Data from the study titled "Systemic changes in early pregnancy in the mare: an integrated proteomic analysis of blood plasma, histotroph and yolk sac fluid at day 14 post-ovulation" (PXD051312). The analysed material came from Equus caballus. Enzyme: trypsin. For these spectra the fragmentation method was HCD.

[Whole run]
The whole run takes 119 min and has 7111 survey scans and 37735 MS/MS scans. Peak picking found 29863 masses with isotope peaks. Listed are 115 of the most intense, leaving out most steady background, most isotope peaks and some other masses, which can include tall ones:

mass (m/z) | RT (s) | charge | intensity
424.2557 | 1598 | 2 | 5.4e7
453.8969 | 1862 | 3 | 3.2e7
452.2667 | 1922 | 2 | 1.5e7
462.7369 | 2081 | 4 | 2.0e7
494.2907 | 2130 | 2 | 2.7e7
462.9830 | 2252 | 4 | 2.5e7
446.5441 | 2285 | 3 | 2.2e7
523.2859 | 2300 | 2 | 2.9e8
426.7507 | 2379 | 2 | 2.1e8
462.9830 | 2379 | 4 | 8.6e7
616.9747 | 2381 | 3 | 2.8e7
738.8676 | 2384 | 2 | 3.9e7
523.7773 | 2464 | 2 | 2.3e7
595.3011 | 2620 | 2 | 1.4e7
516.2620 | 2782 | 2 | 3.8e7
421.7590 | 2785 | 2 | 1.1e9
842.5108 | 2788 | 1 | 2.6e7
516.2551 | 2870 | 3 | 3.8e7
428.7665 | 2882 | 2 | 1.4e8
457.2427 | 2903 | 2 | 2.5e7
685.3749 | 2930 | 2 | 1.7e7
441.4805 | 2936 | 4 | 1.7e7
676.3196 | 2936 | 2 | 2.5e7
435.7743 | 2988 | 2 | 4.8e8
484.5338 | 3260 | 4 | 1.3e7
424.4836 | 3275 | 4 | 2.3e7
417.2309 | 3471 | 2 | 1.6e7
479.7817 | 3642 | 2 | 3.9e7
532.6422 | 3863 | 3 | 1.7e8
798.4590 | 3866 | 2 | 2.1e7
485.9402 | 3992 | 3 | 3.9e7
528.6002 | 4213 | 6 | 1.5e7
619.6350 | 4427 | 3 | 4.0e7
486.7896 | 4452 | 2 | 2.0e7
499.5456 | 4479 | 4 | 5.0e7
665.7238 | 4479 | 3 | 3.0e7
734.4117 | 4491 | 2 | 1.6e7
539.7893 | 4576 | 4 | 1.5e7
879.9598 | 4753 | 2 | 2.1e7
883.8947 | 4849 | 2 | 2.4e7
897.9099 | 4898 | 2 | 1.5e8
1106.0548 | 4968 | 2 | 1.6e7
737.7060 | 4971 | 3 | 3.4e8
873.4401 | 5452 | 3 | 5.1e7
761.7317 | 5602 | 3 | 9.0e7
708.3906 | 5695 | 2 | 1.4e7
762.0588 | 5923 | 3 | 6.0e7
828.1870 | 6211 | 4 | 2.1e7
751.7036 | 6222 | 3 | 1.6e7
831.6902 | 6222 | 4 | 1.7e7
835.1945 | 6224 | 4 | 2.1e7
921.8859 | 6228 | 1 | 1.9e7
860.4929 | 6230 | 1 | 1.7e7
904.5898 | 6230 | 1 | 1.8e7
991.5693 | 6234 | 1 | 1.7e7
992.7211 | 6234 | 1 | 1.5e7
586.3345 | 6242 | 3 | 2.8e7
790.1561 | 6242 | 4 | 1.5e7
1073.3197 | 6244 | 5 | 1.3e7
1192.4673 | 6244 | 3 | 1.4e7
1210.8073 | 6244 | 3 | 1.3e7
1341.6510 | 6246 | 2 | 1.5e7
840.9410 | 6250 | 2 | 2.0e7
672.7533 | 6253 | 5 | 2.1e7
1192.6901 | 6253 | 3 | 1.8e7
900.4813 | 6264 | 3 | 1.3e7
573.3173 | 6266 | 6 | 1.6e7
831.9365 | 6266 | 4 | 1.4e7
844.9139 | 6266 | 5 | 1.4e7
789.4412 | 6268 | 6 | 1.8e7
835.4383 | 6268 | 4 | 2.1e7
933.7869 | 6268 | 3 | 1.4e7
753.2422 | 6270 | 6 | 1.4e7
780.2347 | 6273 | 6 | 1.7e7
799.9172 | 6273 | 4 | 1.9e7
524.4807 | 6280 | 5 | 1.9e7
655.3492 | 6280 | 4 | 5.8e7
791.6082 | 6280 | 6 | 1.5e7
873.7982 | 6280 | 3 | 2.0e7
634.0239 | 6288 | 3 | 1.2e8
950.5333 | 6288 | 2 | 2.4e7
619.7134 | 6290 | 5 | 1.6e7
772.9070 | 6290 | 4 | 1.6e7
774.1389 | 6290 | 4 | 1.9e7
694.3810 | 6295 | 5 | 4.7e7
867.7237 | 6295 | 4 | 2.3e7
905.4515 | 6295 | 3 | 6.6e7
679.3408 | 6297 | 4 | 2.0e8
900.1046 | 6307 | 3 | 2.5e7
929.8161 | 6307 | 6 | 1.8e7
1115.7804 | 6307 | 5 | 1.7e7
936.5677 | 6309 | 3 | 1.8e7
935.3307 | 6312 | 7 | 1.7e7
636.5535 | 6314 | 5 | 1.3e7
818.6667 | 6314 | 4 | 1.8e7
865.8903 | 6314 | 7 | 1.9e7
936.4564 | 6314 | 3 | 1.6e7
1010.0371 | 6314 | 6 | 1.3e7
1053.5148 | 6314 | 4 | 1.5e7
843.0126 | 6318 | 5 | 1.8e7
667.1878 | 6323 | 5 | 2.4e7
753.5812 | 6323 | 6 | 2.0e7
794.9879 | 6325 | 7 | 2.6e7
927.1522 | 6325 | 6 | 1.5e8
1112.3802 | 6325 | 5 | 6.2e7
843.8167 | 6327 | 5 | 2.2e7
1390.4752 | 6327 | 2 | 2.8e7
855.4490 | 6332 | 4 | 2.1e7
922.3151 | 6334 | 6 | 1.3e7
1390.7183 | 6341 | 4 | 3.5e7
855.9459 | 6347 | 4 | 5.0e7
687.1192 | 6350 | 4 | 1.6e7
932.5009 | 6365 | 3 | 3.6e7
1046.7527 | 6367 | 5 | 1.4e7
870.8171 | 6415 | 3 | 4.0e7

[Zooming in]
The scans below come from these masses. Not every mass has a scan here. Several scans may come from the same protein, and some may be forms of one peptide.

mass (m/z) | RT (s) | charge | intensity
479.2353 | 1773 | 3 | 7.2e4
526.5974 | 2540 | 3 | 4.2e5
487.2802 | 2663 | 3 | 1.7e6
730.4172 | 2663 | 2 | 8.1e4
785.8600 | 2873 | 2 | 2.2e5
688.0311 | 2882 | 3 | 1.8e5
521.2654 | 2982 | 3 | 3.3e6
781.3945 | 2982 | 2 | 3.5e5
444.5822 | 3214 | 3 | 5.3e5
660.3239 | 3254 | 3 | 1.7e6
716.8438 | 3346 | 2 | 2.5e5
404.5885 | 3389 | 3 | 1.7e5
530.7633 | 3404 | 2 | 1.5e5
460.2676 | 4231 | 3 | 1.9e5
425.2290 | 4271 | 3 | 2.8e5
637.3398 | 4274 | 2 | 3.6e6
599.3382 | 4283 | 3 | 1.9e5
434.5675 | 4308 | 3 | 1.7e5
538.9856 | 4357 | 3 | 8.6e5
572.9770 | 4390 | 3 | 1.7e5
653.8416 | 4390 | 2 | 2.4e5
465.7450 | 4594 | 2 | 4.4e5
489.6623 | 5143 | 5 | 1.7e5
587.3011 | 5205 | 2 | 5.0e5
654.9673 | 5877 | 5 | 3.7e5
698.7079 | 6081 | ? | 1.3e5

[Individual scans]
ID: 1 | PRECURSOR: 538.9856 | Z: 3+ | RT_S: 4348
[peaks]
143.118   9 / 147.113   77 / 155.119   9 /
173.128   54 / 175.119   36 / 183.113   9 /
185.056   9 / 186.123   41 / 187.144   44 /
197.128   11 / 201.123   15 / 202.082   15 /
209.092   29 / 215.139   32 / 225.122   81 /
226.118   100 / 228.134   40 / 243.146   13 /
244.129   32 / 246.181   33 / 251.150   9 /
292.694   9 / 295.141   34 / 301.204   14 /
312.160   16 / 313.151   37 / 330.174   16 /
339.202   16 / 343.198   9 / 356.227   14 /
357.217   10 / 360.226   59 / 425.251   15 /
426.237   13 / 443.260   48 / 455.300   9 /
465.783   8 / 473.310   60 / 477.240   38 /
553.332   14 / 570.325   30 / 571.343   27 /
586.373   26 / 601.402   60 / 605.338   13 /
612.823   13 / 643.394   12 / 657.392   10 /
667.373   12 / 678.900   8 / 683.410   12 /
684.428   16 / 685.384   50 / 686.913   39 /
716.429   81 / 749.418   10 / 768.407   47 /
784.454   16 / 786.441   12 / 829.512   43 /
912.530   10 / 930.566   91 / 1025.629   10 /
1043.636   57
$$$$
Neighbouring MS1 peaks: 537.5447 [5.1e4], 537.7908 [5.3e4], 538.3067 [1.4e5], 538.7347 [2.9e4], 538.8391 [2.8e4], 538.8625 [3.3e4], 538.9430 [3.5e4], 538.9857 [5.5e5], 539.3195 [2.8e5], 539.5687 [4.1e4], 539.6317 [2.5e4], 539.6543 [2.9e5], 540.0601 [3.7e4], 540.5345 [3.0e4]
Rank 1: [Acetyl]-SLSNKLTLDKLNVK
Estimated probability: 99%
Assignments: y1 (147.113), internal LS-CO (173.128), internal LS-H2O (183.113), internal LS (201.123), internal SN (202.082), a2 (215.139), b2-H2O (225.122), internal LN (228.134), internal NK (243.146), internal DK (244.129), y2 (246.181), y5-NH3 2+ (292.694), y5 2+ (301.204), b3-H2O (312.160), internal SNK (330.174), b6 2+ (343.198), internal NKL (356.227), y3 (360.226), internal LSNK (443.260), y4-H2O (455.300), y8 2+ (465.783), y4 (473.310), y10 2+ (586.373), y5 (601.402), y11 2+ (643.394), a6 (657.392), b6-H2O (667.373), b6 (685.384), y12 2+ (686.913), y6 (716.429), b7 (786.441), y7 (829.512), y8 (930.566), y9-H2O (1025.629), y9 (1043.636)

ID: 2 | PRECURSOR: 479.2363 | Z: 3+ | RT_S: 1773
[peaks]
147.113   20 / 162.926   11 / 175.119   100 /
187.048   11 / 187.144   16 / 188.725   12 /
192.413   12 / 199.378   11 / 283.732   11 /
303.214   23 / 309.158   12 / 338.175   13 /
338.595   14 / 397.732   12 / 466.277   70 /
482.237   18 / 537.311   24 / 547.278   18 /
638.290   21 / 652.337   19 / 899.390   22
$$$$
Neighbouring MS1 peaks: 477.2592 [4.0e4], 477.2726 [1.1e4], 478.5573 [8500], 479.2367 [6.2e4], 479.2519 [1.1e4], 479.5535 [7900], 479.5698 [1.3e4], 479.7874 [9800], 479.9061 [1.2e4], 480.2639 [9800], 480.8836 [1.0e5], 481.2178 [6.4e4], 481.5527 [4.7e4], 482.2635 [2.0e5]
Rank 1: [Gln->pyro-Glu]-QDVRSSQDAYKR
Estimated probability: 99%
Assignments: y1 (175.119), y2 (303.214), y3 (466.277), b4 (482.237), y4 (537.311), y9-NH3 2+ (547.278), b6-H2O (638.290), y5 (652.337), b8 (899.390)

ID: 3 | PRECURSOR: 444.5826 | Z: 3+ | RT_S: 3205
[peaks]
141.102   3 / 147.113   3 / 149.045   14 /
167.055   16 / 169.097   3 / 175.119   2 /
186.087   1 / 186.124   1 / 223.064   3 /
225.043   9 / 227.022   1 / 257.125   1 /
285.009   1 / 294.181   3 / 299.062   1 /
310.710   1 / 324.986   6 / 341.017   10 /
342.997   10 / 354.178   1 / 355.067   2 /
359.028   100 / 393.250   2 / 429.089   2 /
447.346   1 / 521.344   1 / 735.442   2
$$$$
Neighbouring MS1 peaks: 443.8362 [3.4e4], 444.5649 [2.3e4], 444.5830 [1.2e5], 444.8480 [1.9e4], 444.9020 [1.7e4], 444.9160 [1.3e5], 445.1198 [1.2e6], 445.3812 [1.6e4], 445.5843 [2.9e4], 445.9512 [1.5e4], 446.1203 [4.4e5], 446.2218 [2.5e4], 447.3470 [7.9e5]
Rank 1: GSPAANVDVKVFK
Estimated probability: 90%
Assignments: y1 (147.113), y2 (294.181), y5 2+ (310.710), y3 (393.250), y4 (521.344), y6 (735.442)

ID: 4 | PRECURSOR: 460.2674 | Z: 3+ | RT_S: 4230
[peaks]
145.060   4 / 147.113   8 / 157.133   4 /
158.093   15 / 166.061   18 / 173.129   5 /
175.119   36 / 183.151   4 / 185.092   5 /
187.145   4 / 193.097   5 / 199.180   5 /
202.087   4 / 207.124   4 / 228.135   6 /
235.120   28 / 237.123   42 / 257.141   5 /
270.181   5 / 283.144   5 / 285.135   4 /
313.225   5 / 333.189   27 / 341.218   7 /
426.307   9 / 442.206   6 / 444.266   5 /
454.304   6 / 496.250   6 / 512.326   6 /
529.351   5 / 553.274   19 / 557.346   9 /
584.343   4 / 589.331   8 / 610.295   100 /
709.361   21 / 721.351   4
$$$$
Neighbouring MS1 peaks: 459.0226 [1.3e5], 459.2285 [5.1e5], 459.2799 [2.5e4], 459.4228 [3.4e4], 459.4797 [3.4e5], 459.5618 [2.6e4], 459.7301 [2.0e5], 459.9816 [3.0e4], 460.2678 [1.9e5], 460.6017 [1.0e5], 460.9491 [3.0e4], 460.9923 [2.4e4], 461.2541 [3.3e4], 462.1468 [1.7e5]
Rank 1: MKALILVGGYGTR
Estimated probability: 99%
Assignments: y1-NH3 (158.093), y1 (175.119), internal LVG (270.181), internal KAL (313.225), y3 (333.189), internal KALI (426.307), b4 (444.266), y4 (496.250), a5 (529.351), y5 (553.274), b5 (557.346), y6 (610.295), y7 (709.361)

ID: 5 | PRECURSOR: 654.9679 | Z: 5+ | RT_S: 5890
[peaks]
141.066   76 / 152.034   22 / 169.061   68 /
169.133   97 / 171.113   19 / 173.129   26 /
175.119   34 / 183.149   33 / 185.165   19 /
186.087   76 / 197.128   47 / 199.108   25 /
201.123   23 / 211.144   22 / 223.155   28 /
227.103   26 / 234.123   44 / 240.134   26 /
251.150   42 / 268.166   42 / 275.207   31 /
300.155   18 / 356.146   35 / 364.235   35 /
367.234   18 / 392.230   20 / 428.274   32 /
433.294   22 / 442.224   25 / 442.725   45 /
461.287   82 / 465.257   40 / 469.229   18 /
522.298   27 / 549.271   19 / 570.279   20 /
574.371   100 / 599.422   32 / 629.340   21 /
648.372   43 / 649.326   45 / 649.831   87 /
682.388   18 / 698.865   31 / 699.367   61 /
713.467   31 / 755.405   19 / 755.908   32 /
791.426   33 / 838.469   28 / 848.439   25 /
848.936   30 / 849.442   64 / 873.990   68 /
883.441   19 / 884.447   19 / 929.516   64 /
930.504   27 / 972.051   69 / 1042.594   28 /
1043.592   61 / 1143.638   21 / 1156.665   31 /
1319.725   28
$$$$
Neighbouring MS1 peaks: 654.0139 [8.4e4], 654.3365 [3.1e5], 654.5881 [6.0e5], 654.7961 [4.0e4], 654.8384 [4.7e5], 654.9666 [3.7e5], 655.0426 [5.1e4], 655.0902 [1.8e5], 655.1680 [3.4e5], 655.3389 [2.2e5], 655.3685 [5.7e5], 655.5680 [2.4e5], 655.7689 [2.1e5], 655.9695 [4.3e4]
Rank 1: no peptide assigned

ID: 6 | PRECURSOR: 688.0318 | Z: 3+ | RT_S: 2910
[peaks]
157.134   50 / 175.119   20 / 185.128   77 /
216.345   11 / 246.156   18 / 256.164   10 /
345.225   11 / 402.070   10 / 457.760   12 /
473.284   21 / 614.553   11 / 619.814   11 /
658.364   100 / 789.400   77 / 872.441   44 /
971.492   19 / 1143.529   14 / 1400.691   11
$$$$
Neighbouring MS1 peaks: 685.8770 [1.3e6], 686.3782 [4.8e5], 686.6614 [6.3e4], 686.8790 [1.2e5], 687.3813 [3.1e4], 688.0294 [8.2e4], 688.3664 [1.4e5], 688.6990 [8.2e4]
Rank 1: IAATKLKEGDVM[Oxidation]MGQQVAR
Estimated probability: 80%
Not ruled out: IAATKLKEGDVMM[Oxidation]GQQVAR, 5%
Assignments for the first candidate: a2 (157.134), y1 (175.119), b2 (185.128), y2 (246.156), b3 (256.164), y3 (345.225), y4 (473.284), y6 (658.364), y7 (789.400), y8-CH4SO (872.441), y13-CH4SO (1400.691)

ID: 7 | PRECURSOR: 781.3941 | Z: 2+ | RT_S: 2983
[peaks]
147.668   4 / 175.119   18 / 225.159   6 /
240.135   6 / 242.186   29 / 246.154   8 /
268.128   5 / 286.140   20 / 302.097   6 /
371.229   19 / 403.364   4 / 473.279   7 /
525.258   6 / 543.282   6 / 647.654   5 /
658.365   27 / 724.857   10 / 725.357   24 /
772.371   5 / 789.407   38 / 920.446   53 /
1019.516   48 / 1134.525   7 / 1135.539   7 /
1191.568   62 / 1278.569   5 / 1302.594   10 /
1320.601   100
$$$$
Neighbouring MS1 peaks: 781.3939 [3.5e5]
Rank 1: LKEGDVMMGQQVAR
Estimated probability: 99%
Assignments: y1 (175.119), b2-NH3 (225.159), b2 (242.186), y2 (246.154), internal EGD (302.097), b3 (371.229), y4 (473.279), b5-H2O (525.258), b5 (543.282), y6 (658.365), y13 2+ (724.857), y7-NH3 (772.371), y7 (789.407), y8 (920.446), y9 (1019.516), y10 (1134.525), y11 (1191.568), y12-H2O (1302.594), y12 (1320.601)

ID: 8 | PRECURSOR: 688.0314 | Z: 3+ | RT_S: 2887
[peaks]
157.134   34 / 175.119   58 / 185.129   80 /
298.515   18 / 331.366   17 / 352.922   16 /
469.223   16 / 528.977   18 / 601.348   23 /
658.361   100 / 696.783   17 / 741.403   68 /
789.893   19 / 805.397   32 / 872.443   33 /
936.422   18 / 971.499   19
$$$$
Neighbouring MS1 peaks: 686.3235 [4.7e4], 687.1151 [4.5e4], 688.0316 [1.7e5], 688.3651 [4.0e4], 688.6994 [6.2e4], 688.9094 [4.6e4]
Rank 1: IAATKLKEGDVMM[Oxidation]GQQVAR
Estimated probability: 85%
Not ruled out: IAATKLKEGDVM[Oxidation]MGQQVAR, 5%
Assignments for the first candidate: a2 (157.134), y1 (175.119), b2 (185.129), y5 (601.348), y6 (658.361), y7-CH4SO (741.403), y7 (805.397), y8-CH4SO (872.443)

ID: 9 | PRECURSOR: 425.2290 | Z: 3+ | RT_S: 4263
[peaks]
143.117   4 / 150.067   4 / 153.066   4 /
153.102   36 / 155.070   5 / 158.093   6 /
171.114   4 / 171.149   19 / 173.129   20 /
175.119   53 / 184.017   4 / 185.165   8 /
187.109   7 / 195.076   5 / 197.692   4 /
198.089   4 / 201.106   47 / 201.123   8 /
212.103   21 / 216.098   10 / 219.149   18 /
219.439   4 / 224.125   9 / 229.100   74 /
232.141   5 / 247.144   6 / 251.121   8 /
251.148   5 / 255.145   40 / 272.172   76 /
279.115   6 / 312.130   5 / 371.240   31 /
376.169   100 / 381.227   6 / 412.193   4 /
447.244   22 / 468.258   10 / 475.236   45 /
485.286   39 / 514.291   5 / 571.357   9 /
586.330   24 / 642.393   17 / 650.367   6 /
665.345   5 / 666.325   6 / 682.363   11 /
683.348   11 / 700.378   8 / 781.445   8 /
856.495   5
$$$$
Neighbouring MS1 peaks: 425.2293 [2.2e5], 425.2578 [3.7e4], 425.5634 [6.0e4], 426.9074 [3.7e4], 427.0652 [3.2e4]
Rank 1: PMFVVNTNVPR
Estimated probability: 99%
Assignments: y1-NH3 (158.093), y1 (175.119), internal NT-H2O (198.089), a2 (201.106), internal NT (216.098), internal FV-CO (219.149), b2 (229.100), internal FV (247.144), internal MF-CO (251.121), y2-NH3 (255.145), y2 (272.172), internal MF (279.115), y3 (371.240), b3 (376.169), a4 (447.244), y4-NH3 (468.258), b4 (475.236), y4 (485.286), y9-H2O 2+ (514.291), y5 (586.330), y6-H2O (682.363), y6-NH3 (683.348), y6 (700.378)

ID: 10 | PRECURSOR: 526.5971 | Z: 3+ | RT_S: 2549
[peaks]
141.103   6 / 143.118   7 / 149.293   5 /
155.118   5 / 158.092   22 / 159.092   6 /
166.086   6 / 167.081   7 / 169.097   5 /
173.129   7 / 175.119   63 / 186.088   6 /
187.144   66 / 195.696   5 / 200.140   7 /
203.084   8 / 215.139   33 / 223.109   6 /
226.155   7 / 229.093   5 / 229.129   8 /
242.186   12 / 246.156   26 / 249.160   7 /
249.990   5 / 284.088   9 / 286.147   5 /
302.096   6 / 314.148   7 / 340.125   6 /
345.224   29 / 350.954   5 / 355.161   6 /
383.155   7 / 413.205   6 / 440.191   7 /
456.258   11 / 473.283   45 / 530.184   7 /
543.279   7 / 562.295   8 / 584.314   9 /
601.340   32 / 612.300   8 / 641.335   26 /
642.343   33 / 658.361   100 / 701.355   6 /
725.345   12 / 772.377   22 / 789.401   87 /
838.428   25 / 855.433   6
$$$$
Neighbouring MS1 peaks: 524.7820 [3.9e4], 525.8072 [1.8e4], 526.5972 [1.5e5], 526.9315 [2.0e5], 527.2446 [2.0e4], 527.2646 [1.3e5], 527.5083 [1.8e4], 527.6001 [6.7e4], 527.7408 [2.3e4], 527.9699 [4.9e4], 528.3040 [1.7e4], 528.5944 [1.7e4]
Relative to scan 7, this peptide measures about 16.00 Da heavier. Recurring here: scan 7's b2, b5, y1, y2, y4, y6 and y7.
Rank 1: LKEGDVM[Oxidation]MGQQVAR
Estimated probability: 98%
Assignments: y1-NH3 (158.092), y1 (175.119), internal GQ (186.088), y2-NH3 (229.129), b2 (242.186), y2 (246.156), internal EGD-H2O (284.088), internal EGD (302.096), internal GQQ (314.148), y3 (345.224), y4-NH3 (456.258), y4 (473.283), b5 (543.279), y5-NH3 (584.314), y5 (601.340), y6-NH3 (641.335), b6 (642.343), y6 (658.361), y7-NH3 (772.377), y7 (789.401)

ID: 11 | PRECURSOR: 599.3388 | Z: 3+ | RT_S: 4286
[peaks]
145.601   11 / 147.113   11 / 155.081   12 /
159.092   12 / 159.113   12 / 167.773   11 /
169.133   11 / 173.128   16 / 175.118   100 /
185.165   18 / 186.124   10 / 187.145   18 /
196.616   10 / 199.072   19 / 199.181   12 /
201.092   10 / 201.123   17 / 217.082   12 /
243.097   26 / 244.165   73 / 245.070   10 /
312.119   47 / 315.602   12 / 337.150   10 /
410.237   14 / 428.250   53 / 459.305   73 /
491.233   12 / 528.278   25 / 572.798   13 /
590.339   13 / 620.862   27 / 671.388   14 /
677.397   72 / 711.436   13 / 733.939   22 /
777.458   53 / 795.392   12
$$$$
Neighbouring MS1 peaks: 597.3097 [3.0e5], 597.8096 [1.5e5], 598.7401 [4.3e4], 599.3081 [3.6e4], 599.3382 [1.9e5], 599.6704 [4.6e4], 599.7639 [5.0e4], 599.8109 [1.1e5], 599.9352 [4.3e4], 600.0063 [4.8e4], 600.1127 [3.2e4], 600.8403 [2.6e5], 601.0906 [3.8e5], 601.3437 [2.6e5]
Rank 1: [Acetyl]-AESIIVRVQSPDGVKR
Estimated probability: 90%
Assignments: internal SI-CO (173.128), y1 (175.118), internal ES-H2O (199.072), internal SI (201.123), internal ES (217.082), b2 (243.097), b3-H2O (312.119), y4 (459.305), y11 2+ (620.862), y6 (671.388), y12 2+ (677.397), y13 2+ (733.939), y14 2+ (777.458)

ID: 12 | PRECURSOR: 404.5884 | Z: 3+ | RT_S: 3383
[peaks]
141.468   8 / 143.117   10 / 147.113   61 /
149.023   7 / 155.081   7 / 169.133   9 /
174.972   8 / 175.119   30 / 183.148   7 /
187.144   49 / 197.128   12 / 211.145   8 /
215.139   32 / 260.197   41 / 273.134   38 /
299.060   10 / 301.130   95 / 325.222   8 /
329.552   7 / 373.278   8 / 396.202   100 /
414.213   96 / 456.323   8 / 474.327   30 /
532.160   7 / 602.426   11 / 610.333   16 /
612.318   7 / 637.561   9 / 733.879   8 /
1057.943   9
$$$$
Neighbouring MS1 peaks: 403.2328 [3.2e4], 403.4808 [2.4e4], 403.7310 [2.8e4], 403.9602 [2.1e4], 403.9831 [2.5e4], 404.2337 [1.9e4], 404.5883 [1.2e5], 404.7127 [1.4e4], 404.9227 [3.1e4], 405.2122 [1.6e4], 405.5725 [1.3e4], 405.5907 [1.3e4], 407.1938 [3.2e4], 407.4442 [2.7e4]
Rank 1: HYLPVKTILK
Estimated probability: 99%
Assignments: y1 (147.113), internal PV-CO (169.133), internal LP-CO (183.148), y3 2+ (187.144), internal PV (197.128), internal LP (211.145), internal TI (215.139), y2 (260.197), a2 (273.134), b2 (301.130), internal PVK (325.222), y3 (373.278), b3-H2O (396.202), b3 (414.213), y8 2+ (456.323), y4 (474.327), y5 (602.426), b5 (610.333)

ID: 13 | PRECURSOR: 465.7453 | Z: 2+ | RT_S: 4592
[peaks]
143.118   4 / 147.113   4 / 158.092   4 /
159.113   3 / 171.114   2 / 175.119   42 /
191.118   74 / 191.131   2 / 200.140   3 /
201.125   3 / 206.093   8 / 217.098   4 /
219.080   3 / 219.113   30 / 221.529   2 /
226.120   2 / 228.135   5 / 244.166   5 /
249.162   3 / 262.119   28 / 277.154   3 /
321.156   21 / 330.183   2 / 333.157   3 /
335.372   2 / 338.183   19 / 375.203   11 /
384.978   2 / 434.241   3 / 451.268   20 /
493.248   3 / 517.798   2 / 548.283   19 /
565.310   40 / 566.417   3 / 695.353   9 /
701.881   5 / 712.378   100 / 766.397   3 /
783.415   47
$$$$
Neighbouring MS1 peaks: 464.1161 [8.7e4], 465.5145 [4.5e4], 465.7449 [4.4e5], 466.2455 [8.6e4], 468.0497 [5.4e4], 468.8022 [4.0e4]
Rank 1: FAFNLYR
Estimated probability: 99%
Assignments: y1-NH3 (158.092), y1 (175.119), a2 (191.118), internal NL-CO (200.140), b2 (219.113), internal NL (228.135), internal LY-CO (249.162), internal FN (262.119), internal LY (277.154), y2-NH3 (321.156), internal AFN (333.157), y2 (338.183), internal FNL (375.203), y3-NH3 (434.241), y3 (451.268), y4-NH3 (548.283), y4 (565.310), y5-NH3 (695.353), y5 (712.378), y6 (783.415)

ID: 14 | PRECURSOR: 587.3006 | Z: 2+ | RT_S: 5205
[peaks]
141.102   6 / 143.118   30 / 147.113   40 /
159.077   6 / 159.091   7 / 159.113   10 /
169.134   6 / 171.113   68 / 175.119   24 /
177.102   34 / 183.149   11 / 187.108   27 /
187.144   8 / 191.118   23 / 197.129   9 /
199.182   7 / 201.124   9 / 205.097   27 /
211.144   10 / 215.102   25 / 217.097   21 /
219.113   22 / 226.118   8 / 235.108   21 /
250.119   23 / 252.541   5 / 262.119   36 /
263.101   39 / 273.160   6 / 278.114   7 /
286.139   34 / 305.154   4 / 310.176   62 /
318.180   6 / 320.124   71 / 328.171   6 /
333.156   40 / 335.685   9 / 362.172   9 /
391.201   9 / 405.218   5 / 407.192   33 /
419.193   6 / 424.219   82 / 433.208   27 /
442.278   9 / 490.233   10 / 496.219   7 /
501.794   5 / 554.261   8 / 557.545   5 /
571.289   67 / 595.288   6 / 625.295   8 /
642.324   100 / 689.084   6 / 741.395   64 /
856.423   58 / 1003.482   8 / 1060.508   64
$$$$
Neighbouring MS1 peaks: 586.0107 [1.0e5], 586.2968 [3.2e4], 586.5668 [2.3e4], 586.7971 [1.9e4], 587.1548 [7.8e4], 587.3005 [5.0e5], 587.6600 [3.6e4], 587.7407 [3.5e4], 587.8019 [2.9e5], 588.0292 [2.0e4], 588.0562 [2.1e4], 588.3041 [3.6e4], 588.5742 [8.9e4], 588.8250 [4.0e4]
Rank 1: IGFDVAFNYK
Estimated probability: 99%
Assignments: a2 (143.118), y1 (147.113), b2 (171.113), internal GF-CO (177.102), internal DV-CO (187.108), internal AF-CO (191.118), internal GF (205.097), internal DV (215.102), internal AF (219.113), internal FD-CO (235.108), internal NY-CO (250.119), internal FN (262.119), internal FD (263.101), internal NY (278.114), internal DVA (286.139), y2 (310.176), b3 (318.180), internal GFD (320.124), internal AFN (333.156), internal FDV (362.172), y3-NH3 (407.192), internal GFDV (419.193), y3 (424.219), b4 (433.208), internal AFNY (496.219), y4-NH3 (554.261), y4 (571.289), y5-NH3 (625.295), y5 (642.324), y6 (741.395), y7 (856.423), y8 (1003.482), y9 (1060.508)

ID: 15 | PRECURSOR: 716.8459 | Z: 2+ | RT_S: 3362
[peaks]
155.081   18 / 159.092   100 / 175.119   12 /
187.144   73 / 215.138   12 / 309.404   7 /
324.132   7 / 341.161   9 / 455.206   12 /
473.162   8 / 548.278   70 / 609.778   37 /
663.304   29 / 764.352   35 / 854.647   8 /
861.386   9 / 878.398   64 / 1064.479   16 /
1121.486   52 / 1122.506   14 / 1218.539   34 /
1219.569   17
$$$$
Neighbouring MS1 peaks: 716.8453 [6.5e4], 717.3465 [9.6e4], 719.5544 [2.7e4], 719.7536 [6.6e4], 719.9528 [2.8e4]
Rank 1: TLPGWNTDTSNAR
Estimated probability: 99%
Assignments: internal PG (155.081), W immonium (159.092), y1 (175.119), a2 (187.144), b2 (215.138), internal PGW (341.161), internal PGWN (455.206), y5 (548.278), y11 2+ (609.778), y6 (663.304), y7 (764.352), y8 (878.398), y9 (1064.479), y10 (1121.486), y11 (1218.539)

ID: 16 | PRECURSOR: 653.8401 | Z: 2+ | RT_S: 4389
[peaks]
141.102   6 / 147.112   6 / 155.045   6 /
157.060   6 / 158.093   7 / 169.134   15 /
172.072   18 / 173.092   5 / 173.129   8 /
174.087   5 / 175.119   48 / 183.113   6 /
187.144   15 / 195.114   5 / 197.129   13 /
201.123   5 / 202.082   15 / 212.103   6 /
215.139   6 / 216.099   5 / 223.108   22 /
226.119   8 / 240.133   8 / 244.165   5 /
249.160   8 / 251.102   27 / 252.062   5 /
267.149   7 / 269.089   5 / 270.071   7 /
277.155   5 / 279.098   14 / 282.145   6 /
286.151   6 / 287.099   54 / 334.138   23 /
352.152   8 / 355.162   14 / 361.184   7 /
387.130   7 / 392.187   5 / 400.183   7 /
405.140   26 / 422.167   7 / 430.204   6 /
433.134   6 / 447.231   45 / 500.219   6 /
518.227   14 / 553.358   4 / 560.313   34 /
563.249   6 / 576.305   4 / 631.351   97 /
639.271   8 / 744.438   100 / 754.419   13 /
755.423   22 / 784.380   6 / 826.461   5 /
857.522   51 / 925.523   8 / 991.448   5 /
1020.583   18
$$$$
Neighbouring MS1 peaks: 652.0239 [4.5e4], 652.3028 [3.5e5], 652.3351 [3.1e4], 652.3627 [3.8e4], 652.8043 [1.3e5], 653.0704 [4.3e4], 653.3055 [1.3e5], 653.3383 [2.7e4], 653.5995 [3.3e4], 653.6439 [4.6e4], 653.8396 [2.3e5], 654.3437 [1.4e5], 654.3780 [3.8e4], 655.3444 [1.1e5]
Rank 1: GNDYLIALGSQR
Estimated probability: 99%
Assignments: b2-NH3 (155.045), y1-NH3 (158.093), b2 (172.072), y1 (175.119), internal SQ (216.099), internal YL-CO (249.160), internal DY-CO (251.102), b3-H2O (269.089), b3-NH3 (270.071), internal YL (277.155), internal DY (279.098), y2-NH3 (286.151), b3 (287.099), y4-NH3 (430.204), b4-NH3 (433.134), y4 (447.231), y5 (560.313), b5 (563.249), y6 (631.351), y7 (744.438), y8 (857.522), y9 (1020.583)

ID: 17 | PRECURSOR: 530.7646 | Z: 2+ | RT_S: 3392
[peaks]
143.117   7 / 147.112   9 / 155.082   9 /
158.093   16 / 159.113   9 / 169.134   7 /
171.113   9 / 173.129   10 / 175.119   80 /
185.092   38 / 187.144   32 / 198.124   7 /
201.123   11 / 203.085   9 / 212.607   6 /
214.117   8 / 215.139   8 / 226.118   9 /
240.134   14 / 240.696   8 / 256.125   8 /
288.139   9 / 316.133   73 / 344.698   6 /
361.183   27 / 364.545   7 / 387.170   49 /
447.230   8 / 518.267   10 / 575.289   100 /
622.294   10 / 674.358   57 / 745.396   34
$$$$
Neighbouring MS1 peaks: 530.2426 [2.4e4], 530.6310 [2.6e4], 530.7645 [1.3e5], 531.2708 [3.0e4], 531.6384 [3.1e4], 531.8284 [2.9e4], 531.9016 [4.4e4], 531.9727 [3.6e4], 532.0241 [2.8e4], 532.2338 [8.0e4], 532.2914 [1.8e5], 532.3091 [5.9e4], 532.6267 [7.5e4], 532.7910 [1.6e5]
Rank 1: [Acetyl]-AAMAVGAAGGSR
Estimated probability: 99%
Assignments: internal AV-CO (143.117), y1-NH3 (158.093), internal AV (171.113), y1 (175.119), b2 (185.092), internal AM (203.085), a3 (288.139), b3 (316.133), b4 (387.170), y5 (447.230), y6 (518.267), y7 (575.289), y8 (674.358), y9 (745.396)

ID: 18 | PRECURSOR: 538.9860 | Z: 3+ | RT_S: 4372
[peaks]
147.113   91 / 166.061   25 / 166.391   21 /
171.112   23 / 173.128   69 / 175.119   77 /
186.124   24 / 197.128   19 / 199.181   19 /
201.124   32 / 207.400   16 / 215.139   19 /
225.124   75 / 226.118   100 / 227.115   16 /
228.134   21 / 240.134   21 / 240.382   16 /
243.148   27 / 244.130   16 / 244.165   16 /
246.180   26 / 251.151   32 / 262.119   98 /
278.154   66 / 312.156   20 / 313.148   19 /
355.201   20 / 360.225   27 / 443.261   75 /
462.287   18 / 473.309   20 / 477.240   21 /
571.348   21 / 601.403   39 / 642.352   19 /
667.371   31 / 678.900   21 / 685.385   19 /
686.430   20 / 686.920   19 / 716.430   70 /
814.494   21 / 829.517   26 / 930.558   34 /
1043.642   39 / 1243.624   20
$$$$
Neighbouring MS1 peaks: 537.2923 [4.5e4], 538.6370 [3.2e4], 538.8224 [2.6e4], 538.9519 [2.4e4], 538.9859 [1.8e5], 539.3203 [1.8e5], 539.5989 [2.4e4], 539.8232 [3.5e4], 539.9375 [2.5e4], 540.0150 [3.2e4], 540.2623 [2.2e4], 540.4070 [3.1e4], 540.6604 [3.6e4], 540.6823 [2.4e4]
Same precursor as scan 1 and at about the same time. Shared peaks include that scan's y3, y4, y5, y6, y7, y8, y9 and y12 2+.
Rank 1: [Acetyl]-SLSNKLTLDKLNVK
Estimated probability: 99%
Assignments: y1 (147.113), a2 (215.139), b2-H2O (225.124), y2 (246.180), b3-H2O (312.156), y3 (360.225), internal LSNK (443.261), y4 (473.309), y5 (601.403), b6-H2O (667.371), b6 (685.385), y12 2+ (686.920), y6 (716.430), y7 (829.517), y8 (930.558), y9 (1043.642)

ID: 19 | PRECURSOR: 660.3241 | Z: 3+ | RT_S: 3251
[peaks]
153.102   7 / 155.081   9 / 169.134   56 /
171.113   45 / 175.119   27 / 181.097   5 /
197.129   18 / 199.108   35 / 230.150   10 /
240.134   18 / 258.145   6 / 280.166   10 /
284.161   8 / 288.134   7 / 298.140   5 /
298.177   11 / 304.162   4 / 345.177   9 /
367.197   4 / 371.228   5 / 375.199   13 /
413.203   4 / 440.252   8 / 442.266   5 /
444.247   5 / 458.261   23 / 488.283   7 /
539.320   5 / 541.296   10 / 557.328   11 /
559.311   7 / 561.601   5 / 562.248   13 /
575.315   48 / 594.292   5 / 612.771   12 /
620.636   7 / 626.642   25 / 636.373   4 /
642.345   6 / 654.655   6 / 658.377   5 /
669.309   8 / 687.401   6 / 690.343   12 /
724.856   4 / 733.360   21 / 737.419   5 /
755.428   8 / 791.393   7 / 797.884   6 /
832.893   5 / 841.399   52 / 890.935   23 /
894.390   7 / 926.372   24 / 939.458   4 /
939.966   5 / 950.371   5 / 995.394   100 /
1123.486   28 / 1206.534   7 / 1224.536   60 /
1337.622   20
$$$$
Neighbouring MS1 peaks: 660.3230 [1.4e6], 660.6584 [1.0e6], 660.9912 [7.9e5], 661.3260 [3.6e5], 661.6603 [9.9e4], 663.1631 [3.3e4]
Rank 1: unknown

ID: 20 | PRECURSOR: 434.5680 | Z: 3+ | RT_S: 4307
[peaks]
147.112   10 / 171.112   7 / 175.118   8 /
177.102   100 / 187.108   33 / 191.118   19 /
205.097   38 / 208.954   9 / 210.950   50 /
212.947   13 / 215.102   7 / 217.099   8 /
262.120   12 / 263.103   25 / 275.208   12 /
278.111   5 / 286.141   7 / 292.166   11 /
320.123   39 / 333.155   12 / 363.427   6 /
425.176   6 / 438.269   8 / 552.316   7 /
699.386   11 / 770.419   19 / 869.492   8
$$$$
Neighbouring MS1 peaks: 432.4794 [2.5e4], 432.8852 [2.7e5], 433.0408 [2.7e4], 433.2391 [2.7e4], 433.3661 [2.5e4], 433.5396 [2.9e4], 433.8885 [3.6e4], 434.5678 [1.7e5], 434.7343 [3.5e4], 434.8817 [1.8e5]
Relative to scan 14, the neutral mass is about 128.10 Da heavier. Recurring here: scan 14's b2 and y1. Shifted by that mass: scan 14's y2 to 438.269 (y3 here), y3 to 552.316 (y4 here), y4 to 699.386 (y5 here), y5 to 770.419 (y6 here), y6 to 869.492 (y7 here).
Rank 1: IGFDVAFNYKK
Estimated probability: 99%
Assignments: y1 (147.112), b2 (171.112), y2 (275.208), y3 (438.269), y4 (552.316), y5 (699.386), y6 (770.419), y7 (869.492)

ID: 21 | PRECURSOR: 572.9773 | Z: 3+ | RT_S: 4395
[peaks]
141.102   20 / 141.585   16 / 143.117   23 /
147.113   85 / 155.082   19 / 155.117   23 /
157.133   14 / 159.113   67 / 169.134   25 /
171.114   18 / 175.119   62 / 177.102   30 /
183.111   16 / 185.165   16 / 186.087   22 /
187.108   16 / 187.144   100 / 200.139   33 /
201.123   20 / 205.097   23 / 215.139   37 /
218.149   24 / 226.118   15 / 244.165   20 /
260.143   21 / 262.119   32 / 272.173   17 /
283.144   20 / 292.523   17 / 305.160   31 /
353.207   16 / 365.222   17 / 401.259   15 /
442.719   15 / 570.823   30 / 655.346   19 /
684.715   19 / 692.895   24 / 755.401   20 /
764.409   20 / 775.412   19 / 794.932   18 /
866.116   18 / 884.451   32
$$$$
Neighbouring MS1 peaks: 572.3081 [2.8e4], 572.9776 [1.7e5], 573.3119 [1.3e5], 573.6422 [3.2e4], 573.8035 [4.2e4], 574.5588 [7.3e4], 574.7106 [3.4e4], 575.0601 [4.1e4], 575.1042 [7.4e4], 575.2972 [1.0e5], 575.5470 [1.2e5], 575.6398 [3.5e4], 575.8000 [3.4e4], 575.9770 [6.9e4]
Rank 1: AGGFLMKKELNYFAK
Estimated probability: 99%
Assignments: y1 (147.113), y3 2+ (183.111), b3 (186.087), y2-H2O (200.139), y2-NH3 (201.123), y2 (218.149), internal GGF (262.119), y3 (365.222), y9 2+ (570.823), y11 2+ (692.895), y6 (755.401), y13 2+ (794.932), y7 (884.451)

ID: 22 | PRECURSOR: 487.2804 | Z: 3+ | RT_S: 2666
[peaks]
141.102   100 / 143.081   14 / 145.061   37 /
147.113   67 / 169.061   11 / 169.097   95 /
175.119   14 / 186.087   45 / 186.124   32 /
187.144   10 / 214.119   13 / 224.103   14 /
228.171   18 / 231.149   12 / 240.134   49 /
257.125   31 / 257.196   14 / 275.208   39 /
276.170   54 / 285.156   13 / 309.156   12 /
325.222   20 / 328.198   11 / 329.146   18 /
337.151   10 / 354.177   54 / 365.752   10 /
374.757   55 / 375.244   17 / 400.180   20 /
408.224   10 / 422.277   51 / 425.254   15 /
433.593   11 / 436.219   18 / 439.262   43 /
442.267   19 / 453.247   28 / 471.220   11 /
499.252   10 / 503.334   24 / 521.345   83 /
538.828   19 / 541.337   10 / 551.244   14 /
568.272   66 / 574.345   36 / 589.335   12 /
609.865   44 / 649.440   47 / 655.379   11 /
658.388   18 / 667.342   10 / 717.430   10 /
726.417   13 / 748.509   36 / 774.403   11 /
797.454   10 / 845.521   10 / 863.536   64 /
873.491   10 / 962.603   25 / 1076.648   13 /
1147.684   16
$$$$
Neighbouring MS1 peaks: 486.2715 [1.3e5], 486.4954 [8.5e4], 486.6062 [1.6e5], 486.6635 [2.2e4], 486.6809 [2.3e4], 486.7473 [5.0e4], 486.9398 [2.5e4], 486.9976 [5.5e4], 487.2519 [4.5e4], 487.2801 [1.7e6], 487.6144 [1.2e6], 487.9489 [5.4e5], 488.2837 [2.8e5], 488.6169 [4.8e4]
Against scan 3, this peptide measures about 128.09 Da heavier. The peaks in common include scan 3's y1. Moved by the same mass, divided by the ion's charge: that scan's y2 to 422.277 (y3 here), y3 to 521.345 (y4 here), y4 to 649.440 (y5 here), y5 2+ to 374.757 (y6 2+ here), y6 to 863.536 (y7 here).
Rank 1: GSPAANVDVKVFKK
Estimated probability: 99%
Assignments: internal PA-CO (141.102), internal AA (143.081), b2 (145.061), y1 (147.113), internal PA (169.097), internal AN (186.087), a3 (214.119), b3-H2O (224.103), internal VK (228.171), internal PAA (240.134), internal AAN (257.125), y2-H2O (257.196), y2 (275.208), internal FK (276.170), internal ANV (285.156), y5 2+ (325.222), internal NVD (329.146), internal PAAN (354.177), y6 2+ (374.757), internal ANVD (400.180), y3 (422.277), y12 3+ (439.262), internal VDVK (442.267), internal PAANV (453.247), y4-H2O (503.334), y4 (521.345), y9 2+ (538.828), internal PAANVD (568.272), y10 2+ (574.345), y11 2+ (609.865), y5 (649.440), y12 2+ (658.388), y6 (748.509), y7-H2O (845.521), y7 (863.536), y8 (962.603), y9 (1076.648), y10 (1147.684)

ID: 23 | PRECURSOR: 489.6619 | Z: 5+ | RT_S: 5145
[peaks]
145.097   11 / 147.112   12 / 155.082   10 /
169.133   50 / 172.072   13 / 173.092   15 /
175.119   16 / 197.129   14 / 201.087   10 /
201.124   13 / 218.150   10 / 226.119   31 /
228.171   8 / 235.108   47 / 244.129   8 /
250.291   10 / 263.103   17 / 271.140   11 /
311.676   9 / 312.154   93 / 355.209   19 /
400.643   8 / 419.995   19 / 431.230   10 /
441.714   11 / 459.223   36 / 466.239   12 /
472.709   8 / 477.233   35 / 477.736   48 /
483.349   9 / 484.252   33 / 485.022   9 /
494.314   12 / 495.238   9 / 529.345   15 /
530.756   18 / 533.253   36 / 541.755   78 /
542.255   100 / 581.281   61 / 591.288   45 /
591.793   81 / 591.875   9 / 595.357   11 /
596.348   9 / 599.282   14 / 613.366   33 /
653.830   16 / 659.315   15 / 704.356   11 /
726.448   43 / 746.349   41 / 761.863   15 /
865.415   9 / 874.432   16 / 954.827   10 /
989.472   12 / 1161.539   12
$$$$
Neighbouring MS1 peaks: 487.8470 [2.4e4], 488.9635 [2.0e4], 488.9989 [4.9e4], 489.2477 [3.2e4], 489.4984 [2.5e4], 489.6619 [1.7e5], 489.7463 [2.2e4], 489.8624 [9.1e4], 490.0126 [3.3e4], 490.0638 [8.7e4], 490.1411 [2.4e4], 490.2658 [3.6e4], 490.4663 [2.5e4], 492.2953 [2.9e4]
Rank 1: NGVKITLPVDFVTADKFDEHAK
Estimated probability: 99%
Assignments: y1 (147.112), b2 (172.072), y2-NH3 (201.124), y2 (218.150), b3 (271.140), internal PVD (312.154), y3 (355.209), internal PVDF (459.223), y4-H2O (466.239), y4 (484.252), b5-H2O (494.314), y8 2+ (495.238), y9 2+ (530.756), y10 2+ (581.281), b6-H2O (595.357), b6-NH3 (596.348), y5 (599.282), b6 (613.366), y12 2+ (704.356), b7 (726.448), y6 (746.349), y13 2+ (761.863), y7 (874.432), y8 (989.472), y10 (1161.539)

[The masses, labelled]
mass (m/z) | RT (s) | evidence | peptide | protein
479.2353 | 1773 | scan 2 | [Gln->pyro-Glu]-QDVRSSQDAYKR | HEXB
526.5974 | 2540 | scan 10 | LKEGDVM[Oxidation]MGQQVAR | PTGR1
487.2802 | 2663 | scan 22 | GSPAANVDVKVFKK | TTR
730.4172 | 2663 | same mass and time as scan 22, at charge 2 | GSPAANVDVKVFKK | TTR
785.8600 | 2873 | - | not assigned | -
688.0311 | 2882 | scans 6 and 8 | IAATKLKEGDVMM[Oxidation]GQQVAR (site uncertain) | PTGR1
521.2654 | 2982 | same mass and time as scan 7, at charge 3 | LKEGDVMMGQQVAR | PTGR1
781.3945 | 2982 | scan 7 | LKEGDVMMGQQVAR | PTGR1
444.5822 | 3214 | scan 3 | GSPAANVDVKVFK | TTR
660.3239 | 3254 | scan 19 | not assigned | -
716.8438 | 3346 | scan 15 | TLPGWNTDTSNAR | ADSS2
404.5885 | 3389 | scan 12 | HYLPVKTILK | HEXB
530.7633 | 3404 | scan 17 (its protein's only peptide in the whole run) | [Acetyl]-AAMAVGAAGGSR | PRMT5 (rests on one peptide)
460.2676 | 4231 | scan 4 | MKALILVGGYGTR | GMPPB
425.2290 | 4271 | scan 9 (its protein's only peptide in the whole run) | PMFVVNTNVPR | MIF (rests on one peptide)
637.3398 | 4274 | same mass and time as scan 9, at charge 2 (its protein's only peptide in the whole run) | PMFVVNTNVPR | MIF (rests on one peptide)
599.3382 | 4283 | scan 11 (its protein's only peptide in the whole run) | [Acetyl]-AESIIVRVQSPDGVKR | NPLOC4 (rests on one peptide)
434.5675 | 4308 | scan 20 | IGFDVAFNYKK | PTGR1
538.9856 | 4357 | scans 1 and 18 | [Acetyl]-SLSNKLTLDKLNVK | PGK1
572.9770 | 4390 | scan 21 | AGGFLMKKELNYFAK | PGK1
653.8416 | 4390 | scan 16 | GNDYLIALGSQR | PDXK
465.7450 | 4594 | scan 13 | FAFNLYR | SERPIND1
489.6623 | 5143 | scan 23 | NGVKITLPVDFVTADKFDEHAK | a variant or close relative of PGK1
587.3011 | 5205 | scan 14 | IGFDVAFNYK | PTGR1
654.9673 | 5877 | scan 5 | not assigned | -
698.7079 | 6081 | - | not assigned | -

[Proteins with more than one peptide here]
- Scans 1, 18, 21 and 23: 3 peptides of Phosphoglycerate kinase 1 (PGK1, P00559) or of its close relatives.
- Scans 2 and 12: 2 peptides of Beta-hexosaminidase (HEXB, F6VE62). These scans cover residues 193-202 and 498-509 of its 538 residues.
- Scans 3 and 22: 2 peptides of Transthyretin (TTR, F6UL68). These scans cover residues 42-55 of its 147 residues.
- Scans 6, 7, 8, 10, 14 and 20: 4 peptides of Prostaglandin reductase 1 (PTGR1, A0A9L0S2F1). These scans cover residues 52-70 and 185-195 of its 329 residues.